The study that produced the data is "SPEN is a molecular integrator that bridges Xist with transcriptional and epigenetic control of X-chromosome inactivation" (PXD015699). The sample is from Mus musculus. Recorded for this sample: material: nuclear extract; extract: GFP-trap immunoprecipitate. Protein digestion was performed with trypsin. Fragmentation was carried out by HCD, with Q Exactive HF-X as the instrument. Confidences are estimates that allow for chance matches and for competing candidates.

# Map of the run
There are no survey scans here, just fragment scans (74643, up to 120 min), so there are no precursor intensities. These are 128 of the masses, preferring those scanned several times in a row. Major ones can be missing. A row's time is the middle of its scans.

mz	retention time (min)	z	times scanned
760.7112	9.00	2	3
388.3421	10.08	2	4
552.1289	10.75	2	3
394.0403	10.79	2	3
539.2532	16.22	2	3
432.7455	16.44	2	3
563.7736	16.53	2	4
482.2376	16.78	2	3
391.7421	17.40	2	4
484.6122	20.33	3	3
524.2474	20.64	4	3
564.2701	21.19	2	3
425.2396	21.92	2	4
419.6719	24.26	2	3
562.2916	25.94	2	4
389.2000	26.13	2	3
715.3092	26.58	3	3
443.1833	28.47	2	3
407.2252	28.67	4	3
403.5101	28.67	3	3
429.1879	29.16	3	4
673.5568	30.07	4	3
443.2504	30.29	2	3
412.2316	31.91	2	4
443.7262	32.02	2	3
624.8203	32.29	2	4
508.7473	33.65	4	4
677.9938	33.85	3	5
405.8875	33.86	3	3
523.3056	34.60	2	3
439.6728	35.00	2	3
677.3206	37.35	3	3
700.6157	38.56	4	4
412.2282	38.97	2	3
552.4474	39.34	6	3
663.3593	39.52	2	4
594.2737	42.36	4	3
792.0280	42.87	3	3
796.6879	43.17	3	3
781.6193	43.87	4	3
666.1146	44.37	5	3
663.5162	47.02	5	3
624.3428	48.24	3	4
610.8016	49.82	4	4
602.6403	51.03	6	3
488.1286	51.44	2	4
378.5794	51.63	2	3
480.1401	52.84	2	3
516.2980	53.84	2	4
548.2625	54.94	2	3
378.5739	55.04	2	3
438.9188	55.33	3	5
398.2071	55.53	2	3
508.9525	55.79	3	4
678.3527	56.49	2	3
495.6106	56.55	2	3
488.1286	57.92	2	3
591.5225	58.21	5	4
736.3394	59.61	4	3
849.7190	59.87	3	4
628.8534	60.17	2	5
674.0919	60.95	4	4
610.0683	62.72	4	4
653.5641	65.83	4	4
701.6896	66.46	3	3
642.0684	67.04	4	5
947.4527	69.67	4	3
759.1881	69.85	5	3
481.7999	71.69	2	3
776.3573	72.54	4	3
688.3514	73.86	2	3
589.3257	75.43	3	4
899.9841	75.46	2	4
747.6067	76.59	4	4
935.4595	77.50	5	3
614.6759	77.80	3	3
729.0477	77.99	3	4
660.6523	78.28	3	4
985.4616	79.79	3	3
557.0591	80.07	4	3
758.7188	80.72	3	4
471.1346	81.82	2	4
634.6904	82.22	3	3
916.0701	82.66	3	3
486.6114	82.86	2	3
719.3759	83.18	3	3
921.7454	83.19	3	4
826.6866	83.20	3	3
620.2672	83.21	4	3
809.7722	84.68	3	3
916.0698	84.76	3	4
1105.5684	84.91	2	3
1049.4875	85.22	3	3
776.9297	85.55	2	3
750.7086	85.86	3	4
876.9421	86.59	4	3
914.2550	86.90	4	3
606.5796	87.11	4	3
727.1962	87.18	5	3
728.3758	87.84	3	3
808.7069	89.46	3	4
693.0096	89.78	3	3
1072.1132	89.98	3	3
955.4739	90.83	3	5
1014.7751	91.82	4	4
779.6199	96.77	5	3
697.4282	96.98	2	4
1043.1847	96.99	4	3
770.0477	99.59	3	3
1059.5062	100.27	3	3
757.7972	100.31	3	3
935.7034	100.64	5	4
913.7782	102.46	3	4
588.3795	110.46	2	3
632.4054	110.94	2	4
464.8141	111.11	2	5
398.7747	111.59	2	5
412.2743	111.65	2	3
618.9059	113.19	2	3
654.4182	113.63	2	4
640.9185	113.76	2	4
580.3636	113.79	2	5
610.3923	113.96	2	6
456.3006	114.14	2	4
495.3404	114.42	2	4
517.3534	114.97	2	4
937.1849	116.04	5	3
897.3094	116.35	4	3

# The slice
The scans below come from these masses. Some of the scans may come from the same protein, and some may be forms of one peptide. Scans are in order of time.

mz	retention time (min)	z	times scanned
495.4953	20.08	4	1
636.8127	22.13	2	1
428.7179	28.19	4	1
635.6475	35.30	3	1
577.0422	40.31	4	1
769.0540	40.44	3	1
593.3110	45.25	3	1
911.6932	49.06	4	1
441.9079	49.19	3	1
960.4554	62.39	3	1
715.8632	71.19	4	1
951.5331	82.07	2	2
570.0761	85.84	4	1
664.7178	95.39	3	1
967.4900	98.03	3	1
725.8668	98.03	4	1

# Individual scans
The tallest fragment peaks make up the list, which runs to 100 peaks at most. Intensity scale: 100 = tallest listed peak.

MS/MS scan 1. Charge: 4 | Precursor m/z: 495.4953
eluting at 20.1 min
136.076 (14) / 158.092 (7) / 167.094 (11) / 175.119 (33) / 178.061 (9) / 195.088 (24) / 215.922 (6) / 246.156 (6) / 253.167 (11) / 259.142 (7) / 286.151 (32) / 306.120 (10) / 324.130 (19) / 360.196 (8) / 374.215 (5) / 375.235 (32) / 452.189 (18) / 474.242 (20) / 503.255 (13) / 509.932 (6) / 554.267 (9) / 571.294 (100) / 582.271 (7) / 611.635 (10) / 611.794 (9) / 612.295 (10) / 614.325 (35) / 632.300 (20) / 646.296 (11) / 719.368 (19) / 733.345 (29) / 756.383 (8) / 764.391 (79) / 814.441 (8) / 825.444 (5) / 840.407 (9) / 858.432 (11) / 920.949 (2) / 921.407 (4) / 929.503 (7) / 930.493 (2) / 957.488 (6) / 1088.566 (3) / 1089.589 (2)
Identified fragments: y1 +R (175.119); y2 +A (246.156); y3 +N (360.196); y4 +N (474.242); y5 +P (571.294); y5^2 (286.151); y10 (1088.566); y14^2 (764.391); y14^3 (509.932); b5 (452.189); b12^2 (611.794); y1-NH3 (158.092); y5-NH3 (554.267); y11-NH3^2 (614.325); b13-H2O^2 (646.296); internal-GH-CO (167.094); internal-GH (195.088); internal-EGH-H2O (306.120); internal-EGH (324.130); b12^2 M+1 (612.295)
Assignment: GAEGHPGERPPHSVPNNAR
ID confidence: high

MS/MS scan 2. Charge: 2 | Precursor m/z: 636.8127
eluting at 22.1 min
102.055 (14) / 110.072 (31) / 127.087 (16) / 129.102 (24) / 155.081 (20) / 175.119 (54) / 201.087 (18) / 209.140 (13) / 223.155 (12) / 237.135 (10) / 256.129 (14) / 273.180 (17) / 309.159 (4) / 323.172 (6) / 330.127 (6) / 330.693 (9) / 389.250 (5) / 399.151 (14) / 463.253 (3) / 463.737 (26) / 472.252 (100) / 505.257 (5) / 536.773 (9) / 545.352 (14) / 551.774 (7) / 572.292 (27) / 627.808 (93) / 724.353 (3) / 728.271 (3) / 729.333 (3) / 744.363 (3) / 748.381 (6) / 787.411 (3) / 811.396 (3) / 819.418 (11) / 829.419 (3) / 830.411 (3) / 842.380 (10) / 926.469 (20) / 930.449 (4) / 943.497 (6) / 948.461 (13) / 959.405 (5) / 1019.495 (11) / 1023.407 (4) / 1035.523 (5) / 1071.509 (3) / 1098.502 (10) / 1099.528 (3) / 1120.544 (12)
Identified fragments: y1 +R (175.119); y3 +TI (389.250); y4 +R (545.352); y5^2 +D (330.693); y8 +PGE (943.497); y8^2 (472.252); y9^2 +E (536.773); y10^2 +A (572.292); b2 +EA (201.087); b3 +E (330.127); b7 (728.271); b10 +RTI (1098.502); y7-NH3 (829.419); y8-NH3 (926.469); y8-NH3^2 (463.737); a1 (102.055); prec-H2O^2 (627.808); internal-PG-CO (127.087); internal-PG (155.081); internal-PGED (399.151)
Assignment: EAEPGEDRTIR
ID confidence: very high

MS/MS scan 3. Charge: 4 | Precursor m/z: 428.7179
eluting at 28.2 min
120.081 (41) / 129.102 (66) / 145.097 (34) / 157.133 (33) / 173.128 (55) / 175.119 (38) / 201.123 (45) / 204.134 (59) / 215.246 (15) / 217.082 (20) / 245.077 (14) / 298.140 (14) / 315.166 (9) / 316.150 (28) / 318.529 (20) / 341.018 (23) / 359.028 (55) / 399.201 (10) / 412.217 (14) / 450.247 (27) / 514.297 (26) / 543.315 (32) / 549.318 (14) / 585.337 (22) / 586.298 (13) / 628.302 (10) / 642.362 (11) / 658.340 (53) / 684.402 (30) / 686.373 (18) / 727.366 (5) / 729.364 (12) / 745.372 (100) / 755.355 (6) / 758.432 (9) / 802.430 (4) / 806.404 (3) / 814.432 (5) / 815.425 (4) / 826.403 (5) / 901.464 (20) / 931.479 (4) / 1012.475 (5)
Identified fragments: y3 +HDK (399.201); y5 +TQ (628.302); y6 +T (729.364); y7 +P (826.403); y9 +DA (1012.475); b2 +TD (217.082); b7 (815.425); y1-H2O (129.102)
Assignment: TDELIKDAPTTQHDK
ID confidence: high
Apparently also in the isolation window: LAAQSQHVGFAR [z=3] - y1 (175.119); y4 (450.247); y5 (549.318); y6 (686.373); y7 (814.432); y8 (901.464)

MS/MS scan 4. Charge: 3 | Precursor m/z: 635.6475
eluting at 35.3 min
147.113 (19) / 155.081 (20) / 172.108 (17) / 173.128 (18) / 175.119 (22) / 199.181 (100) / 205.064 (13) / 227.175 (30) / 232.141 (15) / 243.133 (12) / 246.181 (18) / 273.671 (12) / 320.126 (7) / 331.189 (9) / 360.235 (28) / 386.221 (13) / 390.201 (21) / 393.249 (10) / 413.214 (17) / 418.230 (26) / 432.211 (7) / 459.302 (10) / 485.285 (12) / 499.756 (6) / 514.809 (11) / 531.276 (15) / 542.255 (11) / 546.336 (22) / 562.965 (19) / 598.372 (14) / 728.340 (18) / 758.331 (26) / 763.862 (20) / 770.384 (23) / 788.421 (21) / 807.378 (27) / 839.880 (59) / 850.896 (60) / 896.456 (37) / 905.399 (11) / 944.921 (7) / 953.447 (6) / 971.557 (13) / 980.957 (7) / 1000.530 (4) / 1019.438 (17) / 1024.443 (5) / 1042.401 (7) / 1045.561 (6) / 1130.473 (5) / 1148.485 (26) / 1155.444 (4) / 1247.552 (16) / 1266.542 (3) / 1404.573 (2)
Identified fragments: y1 +K (147.113); y3 +HE (413.214); y4 +E (542.255); y6 +SE (758.331); y7 +F (905.399); y8 +N (1019.438); y9 +E (1148.485); y10 +V (1247.552); y14^2 (839.880); b2 +LL (227.175); b9 (1000.530); y9-H2O (1130.473); a2 (199.181); internal-TSDK (432.211)
Assignment: LLTSDKVENFSEEHEK
ID confidence: very high

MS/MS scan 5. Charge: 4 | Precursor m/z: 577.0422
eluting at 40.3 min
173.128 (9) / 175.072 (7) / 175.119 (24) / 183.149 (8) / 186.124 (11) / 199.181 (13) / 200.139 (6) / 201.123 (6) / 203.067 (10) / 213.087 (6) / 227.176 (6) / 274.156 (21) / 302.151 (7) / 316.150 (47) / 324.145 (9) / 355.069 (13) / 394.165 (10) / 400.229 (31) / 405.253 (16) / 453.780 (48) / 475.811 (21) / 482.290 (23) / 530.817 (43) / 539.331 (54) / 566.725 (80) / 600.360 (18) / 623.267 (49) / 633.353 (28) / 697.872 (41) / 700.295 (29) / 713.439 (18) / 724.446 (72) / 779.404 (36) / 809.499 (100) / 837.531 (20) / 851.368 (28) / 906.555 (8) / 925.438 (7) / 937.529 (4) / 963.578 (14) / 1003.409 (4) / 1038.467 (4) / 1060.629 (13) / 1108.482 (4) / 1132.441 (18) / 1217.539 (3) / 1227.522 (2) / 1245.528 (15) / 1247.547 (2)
Identified fragments: y1 +R (175.119); y3 +PQ (400.229); y7 (809.499); y7^2 (405.253); y8 +P (906.555); y8^2 (453.780); y9 +G (963.578); y9^2 (482.290); y10 +P (1060.629); y10^2 (530.817); b2 +HW (324.145); b6^2 (394.165); b8 +SE (1003.409); b9 +E (1132.441); b9^2 (566.725); b10 +L (1245.528); b10^2 (623.267); b10-H2O (1227.522); a10 (1217.539); internal-DS-CO (175.072); internal-AK (200.139); internal-DS (203.067); internal-PD (213.087)
Assignment: HWNHPDSEELPGPPIAKPQR
ID confidence: very high

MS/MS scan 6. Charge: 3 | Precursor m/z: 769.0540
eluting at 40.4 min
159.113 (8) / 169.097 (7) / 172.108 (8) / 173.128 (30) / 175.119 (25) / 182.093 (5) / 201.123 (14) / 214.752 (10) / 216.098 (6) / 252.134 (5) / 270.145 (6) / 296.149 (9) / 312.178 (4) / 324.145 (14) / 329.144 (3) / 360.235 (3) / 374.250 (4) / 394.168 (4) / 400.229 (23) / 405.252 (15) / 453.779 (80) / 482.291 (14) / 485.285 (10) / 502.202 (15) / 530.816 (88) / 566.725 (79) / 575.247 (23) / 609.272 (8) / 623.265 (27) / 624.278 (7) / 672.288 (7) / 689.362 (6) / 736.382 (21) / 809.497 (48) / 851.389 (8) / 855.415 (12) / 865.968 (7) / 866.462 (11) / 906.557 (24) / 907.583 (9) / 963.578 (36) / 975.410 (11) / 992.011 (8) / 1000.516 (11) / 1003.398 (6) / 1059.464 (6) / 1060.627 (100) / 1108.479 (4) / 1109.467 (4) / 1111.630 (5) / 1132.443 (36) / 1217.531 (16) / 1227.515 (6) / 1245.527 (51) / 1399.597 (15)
Same neutral mass as scan 5, at another charge and at about the same time. Shared peaks include that scan's y7, y7^2, y8, y8^2, y9, y9^2, y10 and y10^2.
Identified fragments: y1 +R (175.119); y3 +PQ (400.229); y7 (809.497); y7^2 (405.252); y8 +P (906.557); y8^2 (453.779); y9 +G (963.578); y9^2 (482.291); y10 +P (1060.627); y10^2 (530.816); y16^2 (865.968); b2 +HW (324.145); b4 +NH (575.247); b6^2 +PD (394.168); b8 +SE (1003.398); b8^2 (502.202); b9 +E (1132.443); b9^2 (566.725); b10 +L (1245.527); b10^2 (623.265); b12 +PG (1399.597); b10-H2O (1227.515); a2 (296.149); a8 (975.410); a10 (1217.531); internal-PGP (252.134); y16^2 M+1 (866.462)
Assignment: HWNHPDSEELPGPPIAKPQR
ID confidence: very high

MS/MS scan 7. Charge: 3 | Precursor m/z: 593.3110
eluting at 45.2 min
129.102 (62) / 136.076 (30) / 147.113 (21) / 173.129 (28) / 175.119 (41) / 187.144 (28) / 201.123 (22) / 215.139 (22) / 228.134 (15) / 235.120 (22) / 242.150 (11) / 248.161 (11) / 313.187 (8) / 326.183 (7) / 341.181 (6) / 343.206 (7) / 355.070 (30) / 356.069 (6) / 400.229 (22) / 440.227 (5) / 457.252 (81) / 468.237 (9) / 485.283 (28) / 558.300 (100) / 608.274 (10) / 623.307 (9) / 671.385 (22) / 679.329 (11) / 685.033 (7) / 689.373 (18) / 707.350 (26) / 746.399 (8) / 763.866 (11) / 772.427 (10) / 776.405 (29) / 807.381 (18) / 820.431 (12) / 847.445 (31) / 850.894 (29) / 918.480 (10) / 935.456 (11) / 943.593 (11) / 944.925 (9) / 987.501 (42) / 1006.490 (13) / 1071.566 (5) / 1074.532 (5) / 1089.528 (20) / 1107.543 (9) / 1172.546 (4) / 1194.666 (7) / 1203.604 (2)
Identified fragments: y1 +R (175.119); y3 +PA (343.206); y4 +G (400.229); y5 +G (457.252); y6 +T (558.300); y7 +L (671.385); y8 +T (772.427); y11 +IDA (1071.566); b2 +IN (228.134); b5 +NEH (608.274); b6 +V (707.350); b7 +I (820.431); b8 +D (935.456); b8^2 (468.237); b9 +A (1006.490); b10 +T (1107.543); y3-NH3 (326.183); y5-NH3 (440.227); b10-H2O (1089.528); b11-NH3 (1203.604); internal-TL-CO (187.144); internal-TL (215.139)
Assignment: INNEHVIDATLTGGPAR
ID confidence: very high

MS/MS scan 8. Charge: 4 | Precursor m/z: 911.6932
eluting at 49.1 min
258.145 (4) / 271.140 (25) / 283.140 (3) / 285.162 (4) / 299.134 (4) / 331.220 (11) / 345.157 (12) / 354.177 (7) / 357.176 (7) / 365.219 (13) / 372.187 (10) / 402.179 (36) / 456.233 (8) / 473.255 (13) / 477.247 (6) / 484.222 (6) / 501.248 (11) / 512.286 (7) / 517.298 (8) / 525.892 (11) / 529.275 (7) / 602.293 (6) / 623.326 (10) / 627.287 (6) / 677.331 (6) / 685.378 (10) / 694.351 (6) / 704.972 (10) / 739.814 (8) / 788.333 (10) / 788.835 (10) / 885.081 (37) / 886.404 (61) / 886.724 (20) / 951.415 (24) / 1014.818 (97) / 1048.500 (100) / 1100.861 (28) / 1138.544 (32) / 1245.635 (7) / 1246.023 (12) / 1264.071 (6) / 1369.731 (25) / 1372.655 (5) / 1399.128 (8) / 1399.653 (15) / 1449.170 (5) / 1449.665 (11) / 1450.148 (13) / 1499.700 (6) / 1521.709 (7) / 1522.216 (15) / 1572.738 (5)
Identified fragments: y5 (517.298); y12 (1245.635); y12^2 (623.326); y29^2 (1521.709); y29^3 (1014.818); y30^3 +T (1048.500); y33^3 +NGV (1138.544); b3 +MVN (345.157); b4 +G (402.179); b5 +V (501.248); b6 +T (602.293); b5-NH3 (484.222); a5 (473.255); internal-GVT (258.145); internal-VNG (271.140); internal-NGVT (372.187); y29^2 M+1 (1522.216)
Assignment: MVNGVTPSDELGERPKDTASAQDSEGALRDAAEVK
ID confidence: low

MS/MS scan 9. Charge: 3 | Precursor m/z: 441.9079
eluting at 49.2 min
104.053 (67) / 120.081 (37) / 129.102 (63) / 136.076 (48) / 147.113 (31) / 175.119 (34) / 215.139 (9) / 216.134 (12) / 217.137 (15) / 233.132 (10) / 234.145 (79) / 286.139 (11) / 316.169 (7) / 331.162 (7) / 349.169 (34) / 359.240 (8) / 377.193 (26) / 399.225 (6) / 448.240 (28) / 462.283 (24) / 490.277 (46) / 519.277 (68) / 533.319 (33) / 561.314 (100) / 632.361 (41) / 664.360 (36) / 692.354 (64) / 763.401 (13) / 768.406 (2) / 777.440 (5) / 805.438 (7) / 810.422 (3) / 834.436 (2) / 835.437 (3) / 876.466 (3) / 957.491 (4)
Identified fragments: y1 +K (147.113); y2 +S (234.145); y3 +D (349.169); y4 +V (448.240); y5 +A (519.277); y6 +L (632.361); y7 +M (763.401); y8 +A (834.436); b3 +RGY (377.193); b4 +I (490.277); b5 +A (561.314); b6 +M (692.354); b7 +L (805.438); y1-H2O (129.102); y2-H2O (216.134); y3-H2O (331.162); a4 (462.283); a5 (533.319); a6 (664.360); a7 (777.440); internal-AVD (286.139); internal-IAM (316.169); internal-LAVD (399.225); imm M (104.053); imm Y (136.076)
Assignment: RGYIAMLAVDSK
ID confidence: very high

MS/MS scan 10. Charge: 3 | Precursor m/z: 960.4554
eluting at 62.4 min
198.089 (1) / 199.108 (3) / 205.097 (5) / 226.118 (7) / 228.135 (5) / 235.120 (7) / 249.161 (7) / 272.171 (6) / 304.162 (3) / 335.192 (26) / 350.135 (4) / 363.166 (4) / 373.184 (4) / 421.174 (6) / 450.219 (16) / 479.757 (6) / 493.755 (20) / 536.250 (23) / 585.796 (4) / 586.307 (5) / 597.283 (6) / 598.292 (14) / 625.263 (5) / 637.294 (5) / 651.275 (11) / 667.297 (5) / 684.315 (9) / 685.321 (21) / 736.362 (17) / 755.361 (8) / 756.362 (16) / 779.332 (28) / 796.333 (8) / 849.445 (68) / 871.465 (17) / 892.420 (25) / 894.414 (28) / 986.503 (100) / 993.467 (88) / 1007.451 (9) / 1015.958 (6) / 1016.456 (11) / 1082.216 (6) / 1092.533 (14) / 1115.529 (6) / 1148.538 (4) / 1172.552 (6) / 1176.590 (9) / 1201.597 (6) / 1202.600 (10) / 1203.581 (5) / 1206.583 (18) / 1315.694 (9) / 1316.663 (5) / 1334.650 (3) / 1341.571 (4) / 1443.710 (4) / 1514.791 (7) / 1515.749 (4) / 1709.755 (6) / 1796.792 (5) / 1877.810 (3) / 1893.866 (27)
Identified fragments: y2 +ER (304.162); y5 +DTM (651.275); y6 +Q (779.332); y7 +I (892.420); y8 +T (993.467); y9 +V (1092.533); y10 +N (1206.583); y17 (1893.866); y18^2 +H (1015.958); b3 +TRD (373.184); b4 +Y (536.250); b5 +T (637.294); b6 +V (736.362); b7 +L (849.445); b8 +H (986.503); b8^2 (493.755); b16^2 (894.414); b21^2 (1172.552); y18-NH3^2 (1007.451); y18^2 M+1 (1016.456)
Assignment: TRDYTVLHP(ox)SCLS(-h2o)VCNVTIQDTMER
ID confidence: low

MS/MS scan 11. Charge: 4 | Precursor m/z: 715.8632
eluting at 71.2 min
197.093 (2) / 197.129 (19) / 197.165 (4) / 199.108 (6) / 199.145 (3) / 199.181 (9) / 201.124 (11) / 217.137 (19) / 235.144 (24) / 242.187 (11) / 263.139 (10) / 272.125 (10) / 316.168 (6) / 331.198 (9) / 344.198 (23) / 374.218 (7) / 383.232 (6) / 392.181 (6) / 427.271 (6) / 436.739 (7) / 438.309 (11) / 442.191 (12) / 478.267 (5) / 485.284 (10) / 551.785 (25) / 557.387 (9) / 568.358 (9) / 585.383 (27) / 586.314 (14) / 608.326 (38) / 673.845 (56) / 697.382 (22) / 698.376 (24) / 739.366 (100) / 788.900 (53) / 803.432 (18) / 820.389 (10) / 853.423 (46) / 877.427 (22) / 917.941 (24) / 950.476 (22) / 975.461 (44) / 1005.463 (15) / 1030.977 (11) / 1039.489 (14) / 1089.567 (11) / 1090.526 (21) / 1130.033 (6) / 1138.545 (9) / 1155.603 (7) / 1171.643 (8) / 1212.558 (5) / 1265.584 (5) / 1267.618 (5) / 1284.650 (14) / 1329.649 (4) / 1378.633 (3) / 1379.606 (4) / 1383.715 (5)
Identified fragments: y3 +AQR (374.218); y7^2 (436.739); y9^2 +TE (551.785); y10^2 +L (608.326); y11^2 +M (673.845); y12^2 +M (739.366); y13^2 +V (788.900); y14^2 +E (853.423); y15^2 +E (917.941); y16^2 +D (975.461); y17^2 +Q (1039.489); y19^2 +PT (1138.545); b2 +KL (242.187); b4 +PV (438.309); b5 +F (585.383); b10 (1155.603); b11 +E (1284.650); b12 +V (1383.715); y11-NH3 (1329.649); y17-NH3^2 (1030.977); y19-NH3^2 (1130.033); b5-NH3 (568.358); b7-H2O^2 (383.232); b11-NH3 (1267.618); internal-PV (197.129); internal-PT (199.108); internal-PVF (344.198); internal-PTQD (442.191)
Assignment: KLPVFPTQDEEVMMLTERVNEAQR
ID confidence: very high

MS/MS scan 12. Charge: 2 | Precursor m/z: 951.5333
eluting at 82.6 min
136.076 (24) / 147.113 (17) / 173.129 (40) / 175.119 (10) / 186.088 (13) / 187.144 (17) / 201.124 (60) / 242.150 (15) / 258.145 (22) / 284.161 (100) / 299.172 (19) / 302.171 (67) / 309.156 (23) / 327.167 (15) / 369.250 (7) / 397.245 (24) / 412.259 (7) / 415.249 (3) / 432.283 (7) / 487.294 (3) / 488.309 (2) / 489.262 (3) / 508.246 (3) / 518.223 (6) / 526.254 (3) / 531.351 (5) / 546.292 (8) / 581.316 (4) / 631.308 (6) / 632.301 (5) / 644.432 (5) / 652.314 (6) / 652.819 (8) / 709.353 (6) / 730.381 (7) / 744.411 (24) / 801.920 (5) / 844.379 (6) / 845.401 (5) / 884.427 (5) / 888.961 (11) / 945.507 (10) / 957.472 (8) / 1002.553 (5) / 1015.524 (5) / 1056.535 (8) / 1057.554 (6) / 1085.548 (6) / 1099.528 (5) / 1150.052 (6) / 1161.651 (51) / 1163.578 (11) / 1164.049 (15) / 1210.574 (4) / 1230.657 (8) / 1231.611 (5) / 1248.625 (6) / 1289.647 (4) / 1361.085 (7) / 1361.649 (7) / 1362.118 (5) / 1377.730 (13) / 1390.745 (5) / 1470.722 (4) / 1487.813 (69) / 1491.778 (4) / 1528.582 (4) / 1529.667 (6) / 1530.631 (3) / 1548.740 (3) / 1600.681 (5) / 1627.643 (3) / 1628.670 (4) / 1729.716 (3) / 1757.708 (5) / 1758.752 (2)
Identified fragments: y1 +K (147.113); y4 +TAL (432.283); y5 +V (531.351); y6 +I (644.432); y10 (1161.651); y12 +TQ (1390.745); y13 +P (1487.813); y13^2 (744.411); b2 +TV (201.124); b3 +T (302.171); b4 +I (415.249); b3-H2O (284.161); b4-H2O (397.245); a2 (173.129); internal-PTQ-H2O (309.156); internal-PTQ (327.167); internal-PYQE (518.223); internal-PYQEI (631.308); internal-PYQEIV (730.381); imm Y (136.076)
Assignment: TVTIPTQPYQEIVTALK
ID confidence: very high

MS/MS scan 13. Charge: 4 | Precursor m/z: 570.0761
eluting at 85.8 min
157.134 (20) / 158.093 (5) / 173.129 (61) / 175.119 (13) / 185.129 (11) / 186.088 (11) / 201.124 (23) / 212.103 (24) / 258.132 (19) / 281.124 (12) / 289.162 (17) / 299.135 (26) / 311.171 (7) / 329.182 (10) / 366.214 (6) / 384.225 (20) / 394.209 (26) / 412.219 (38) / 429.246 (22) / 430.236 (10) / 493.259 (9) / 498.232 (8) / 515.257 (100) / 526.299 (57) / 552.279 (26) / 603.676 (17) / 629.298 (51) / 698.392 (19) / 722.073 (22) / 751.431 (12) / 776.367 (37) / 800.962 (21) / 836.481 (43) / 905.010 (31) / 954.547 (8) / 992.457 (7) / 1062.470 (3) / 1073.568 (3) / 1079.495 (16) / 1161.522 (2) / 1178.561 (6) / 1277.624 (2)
Identified fragments: y1 +R (175.119); y12^2 (751.431); y13^2 +V (800.962); y14^2 +A (836.481); y15^2 +H (905.010); y15^3 (603.676); y16^2 +V (954.547); y18^3 +GQ (698.392); y19^3 +A (722.073); b2 +LA (185.129); y1-NH3 (158.093); y8-NH3 (1073.568); a2 (157.134)
Assignment: LAGQVHAVQALVQLFLERER
ID confidence: high
Apparently also in the isolation window: SIQTVVSCLFNPENR [z=3] - b2 (201.124); y2 (289.162); b3 (329.182); y4 (515.257); y5 (629.298); y6 (776.367); y8 (992.457); y9 (1079.495); y10 (1178.561); y11 (1277.624)

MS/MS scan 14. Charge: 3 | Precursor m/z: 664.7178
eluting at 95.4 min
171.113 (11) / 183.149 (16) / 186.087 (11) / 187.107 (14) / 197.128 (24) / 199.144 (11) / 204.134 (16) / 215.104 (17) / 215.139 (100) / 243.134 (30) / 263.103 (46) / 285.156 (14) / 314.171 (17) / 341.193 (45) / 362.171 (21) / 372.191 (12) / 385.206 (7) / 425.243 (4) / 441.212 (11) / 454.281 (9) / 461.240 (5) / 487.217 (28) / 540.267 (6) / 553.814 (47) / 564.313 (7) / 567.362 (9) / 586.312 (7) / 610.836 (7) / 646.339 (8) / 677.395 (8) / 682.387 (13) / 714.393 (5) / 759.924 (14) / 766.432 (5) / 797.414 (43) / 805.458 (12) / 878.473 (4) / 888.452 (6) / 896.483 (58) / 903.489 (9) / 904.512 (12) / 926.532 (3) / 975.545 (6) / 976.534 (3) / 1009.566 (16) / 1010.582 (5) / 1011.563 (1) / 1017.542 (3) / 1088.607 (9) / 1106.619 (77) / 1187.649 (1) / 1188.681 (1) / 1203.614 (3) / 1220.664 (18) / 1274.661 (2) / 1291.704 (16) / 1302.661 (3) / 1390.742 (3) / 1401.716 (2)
Identified fragments: y4 (564.313); y5 +L (677.395); y6 +Q (805.458); b9 (904.512); b10 +A (975.545); b11 +L (1088.607)
Assignment: LAGQVHAVQALVQLFLER
ID confidence: high
Apparently also in the isolation window: ELFDVVANPLVDDLIHGK [z=3] - y2 (204.134); b2 (243.134); y3 (341.193); y4 (454.281); y5 (567.362); y6 (682.387); y7 (797.414); b8 (888.452); y8 (896.483); y9 (1009.566); y10 (1106.619); y11 (1220.664); y12 (1291.704)

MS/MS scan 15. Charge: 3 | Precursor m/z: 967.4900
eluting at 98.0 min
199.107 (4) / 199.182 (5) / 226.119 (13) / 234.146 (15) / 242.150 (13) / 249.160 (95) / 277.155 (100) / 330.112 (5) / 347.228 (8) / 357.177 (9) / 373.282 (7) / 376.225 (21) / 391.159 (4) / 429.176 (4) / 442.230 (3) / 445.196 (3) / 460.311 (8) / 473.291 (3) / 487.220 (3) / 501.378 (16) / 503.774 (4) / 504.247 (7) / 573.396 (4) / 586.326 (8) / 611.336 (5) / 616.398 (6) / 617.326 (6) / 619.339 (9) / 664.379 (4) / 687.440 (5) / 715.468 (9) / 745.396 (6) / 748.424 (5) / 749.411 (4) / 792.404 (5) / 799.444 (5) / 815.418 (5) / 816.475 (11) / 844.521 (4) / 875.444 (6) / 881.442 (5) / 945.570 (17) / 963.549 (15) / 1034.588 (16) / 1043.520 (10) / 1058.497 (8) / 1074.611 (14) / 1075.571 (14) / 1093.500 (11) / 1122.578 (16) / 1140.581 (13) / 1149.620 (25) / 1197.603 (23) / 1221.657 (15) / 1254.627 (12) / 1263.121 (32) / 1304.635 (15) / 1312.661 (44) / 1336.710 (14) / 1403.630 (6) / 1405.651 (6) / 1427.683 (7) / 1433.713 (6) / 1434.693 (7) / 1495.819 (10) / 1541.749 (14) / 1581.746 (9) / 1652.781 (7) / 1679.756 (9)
Identified fragments: y3 +ILK (373.282); y4 +K (501.378); y5 +D (616.398); y6 +V (715.468); y7 +E (844.521); y8 +T (945.570); y8^2 (473.291); y9 +E (1074.611); y10 +F (1221.657); y10^2 (611.336); y11 +D (1336.710); y18^2 (1075.571); y20^2 +DE (1197.603); y21^2 +M (1263.121); y22^2 +V (1312.661); y22^3 (875.444); b2 +YL (277.155); b3 +V (376.225); b9 (1093.500); b12 +ILN (1433.713); b14 +MD (1679.756); y21-NH3^2 (1254.627); a2 (249.160); internal-TEVD (445.196)
Assignment: YLVMDEADRILNMDFETEVDKILK
ID confidence: very high

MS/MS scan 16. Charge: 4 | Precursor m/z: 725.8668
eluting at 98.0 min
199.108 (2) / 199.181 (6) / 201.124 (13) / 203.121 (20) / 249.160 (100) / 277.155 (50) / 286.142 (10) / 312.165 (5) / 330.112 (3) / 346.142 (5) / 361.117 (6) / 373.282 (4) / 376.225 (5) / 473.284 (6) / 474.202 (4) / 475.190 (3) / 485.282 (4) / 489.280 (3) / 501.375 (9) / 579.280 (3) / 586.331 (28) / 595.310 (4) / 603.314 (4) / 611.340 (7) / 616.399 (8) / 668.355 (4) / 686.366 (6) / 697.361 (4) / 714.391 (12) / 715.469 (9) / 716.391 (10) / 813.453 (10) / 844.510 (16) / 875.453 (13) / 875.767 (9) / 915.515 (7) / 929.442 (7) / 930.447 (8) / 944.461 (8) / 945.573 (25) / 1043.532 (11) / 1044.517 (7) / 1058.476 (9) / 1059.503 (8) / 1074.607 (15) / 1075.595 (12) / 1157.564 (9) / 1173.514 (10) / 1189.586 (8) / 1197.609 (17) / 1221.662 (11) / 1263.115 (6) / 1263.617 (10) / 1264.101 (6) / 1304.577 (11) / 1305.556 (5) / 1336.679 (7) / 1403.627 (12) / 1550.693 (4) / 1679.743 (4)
Same neutral mass as scan 15, in a different charge state and at about the same time. Shared peaks include scan 15's y8, y8^2, y9, y10, y10^2, y20^2, y21^2 and y22^3.
Identified fragments: y3 +ILK (373.282); y4 +K (501.375); y5 +D (616.399); y6 +V (715.469); y7 +E (844.510); y8 +T (945.573); y8^2 (473.284); y9 +E (1074.607); y10 +F (1221.662); y10^2 (611.340); y11 +D (1336.679); y15^3 (603.314); y20^2 (1197.609); y21^2 +M (1263.115); y22^3 +V (875.453); b2 +YL (277.155); b3 +V (376.225); a2 (249.160); internal-VMD (346.142); internal-NMD (361.117); internal-LNMD (474.202); y21^2 M+1 (1263.617)
Assignment: YLVMDEADRILNMDFETEVDKILK
ID confidence: very high

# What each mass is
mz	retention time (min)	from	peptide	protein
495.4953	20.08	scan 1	GAEGHPGERPPHSVPNNAR	Naa30
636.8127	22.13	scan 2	EAEPGEDRTIR	Naa30
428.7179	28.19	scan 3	TDELIKDAPTTQHDK	Wapl
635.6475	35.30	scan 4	LLTSDKVENFSEEHEK	Wapl
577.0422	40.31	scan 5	HWNHPDSEELPGPPIAKPQR	Wapl
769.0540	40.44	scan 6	HWNHPDSEELPGPPIAKPQR	Wapl
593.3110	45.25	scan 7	INNEHVIDATLTGGPAR	Kmt2d
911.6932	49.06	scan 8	MVNGVTPSDELGERPKDTASAQDSEGALRDAAEVK (uncertain)	Kmt2d, if the peptide is right
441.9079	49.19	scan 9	RGYIAMLAVDSK	Naa30
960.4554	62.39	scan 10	TRDYTVLHP(ox)SCLS(-h2o)VCNVTIQDTMER (only a guess)	Wapl, if the peptide is right
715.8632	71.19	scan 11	KLPVFPTQDEEVMMLTERVNEAQR	Ddx47
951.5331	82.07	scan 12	TVTIPTQPYQEIVTALK	Wapl
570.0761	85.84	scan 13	LAGQVHAVQALVQLFLERER	Wapl
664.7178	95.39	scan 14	LAGQVHAVQALVQLFLER	Wapl
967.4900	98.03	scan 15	YLVMDEADRILNMDFETEVDKILK	Ddx47
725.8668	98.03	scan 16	YLVMDEADRILNMDFETEVDKILK	Ddx47

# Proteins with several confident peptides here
- Scans 1, 2 and 9: 3 peptides of N-alpha-acetyltransferase 30 (Naa30, Q8CES0). These scans cover residues 125-143, 206-216 and 283-294 of its 364 residues.
- Scans 3, 4, 5, 6, 12, 13 and 14: 6 peptides of Wings apart-like protein homolog (Wapl, Q65Z40). These scans cover residues 163-178, 568-587, 617-633, 1036-1055 and 1064-1078 of its 1200 residues. Scan 10 may belong here too.
- Scans 11, 15 and 16: 2 peptides of Probable ATP-dependent RNA helicase DDX47 (Ddx47, Q9CWX9). These scans cover residues 170-193 and 385-408 of its 455 residues.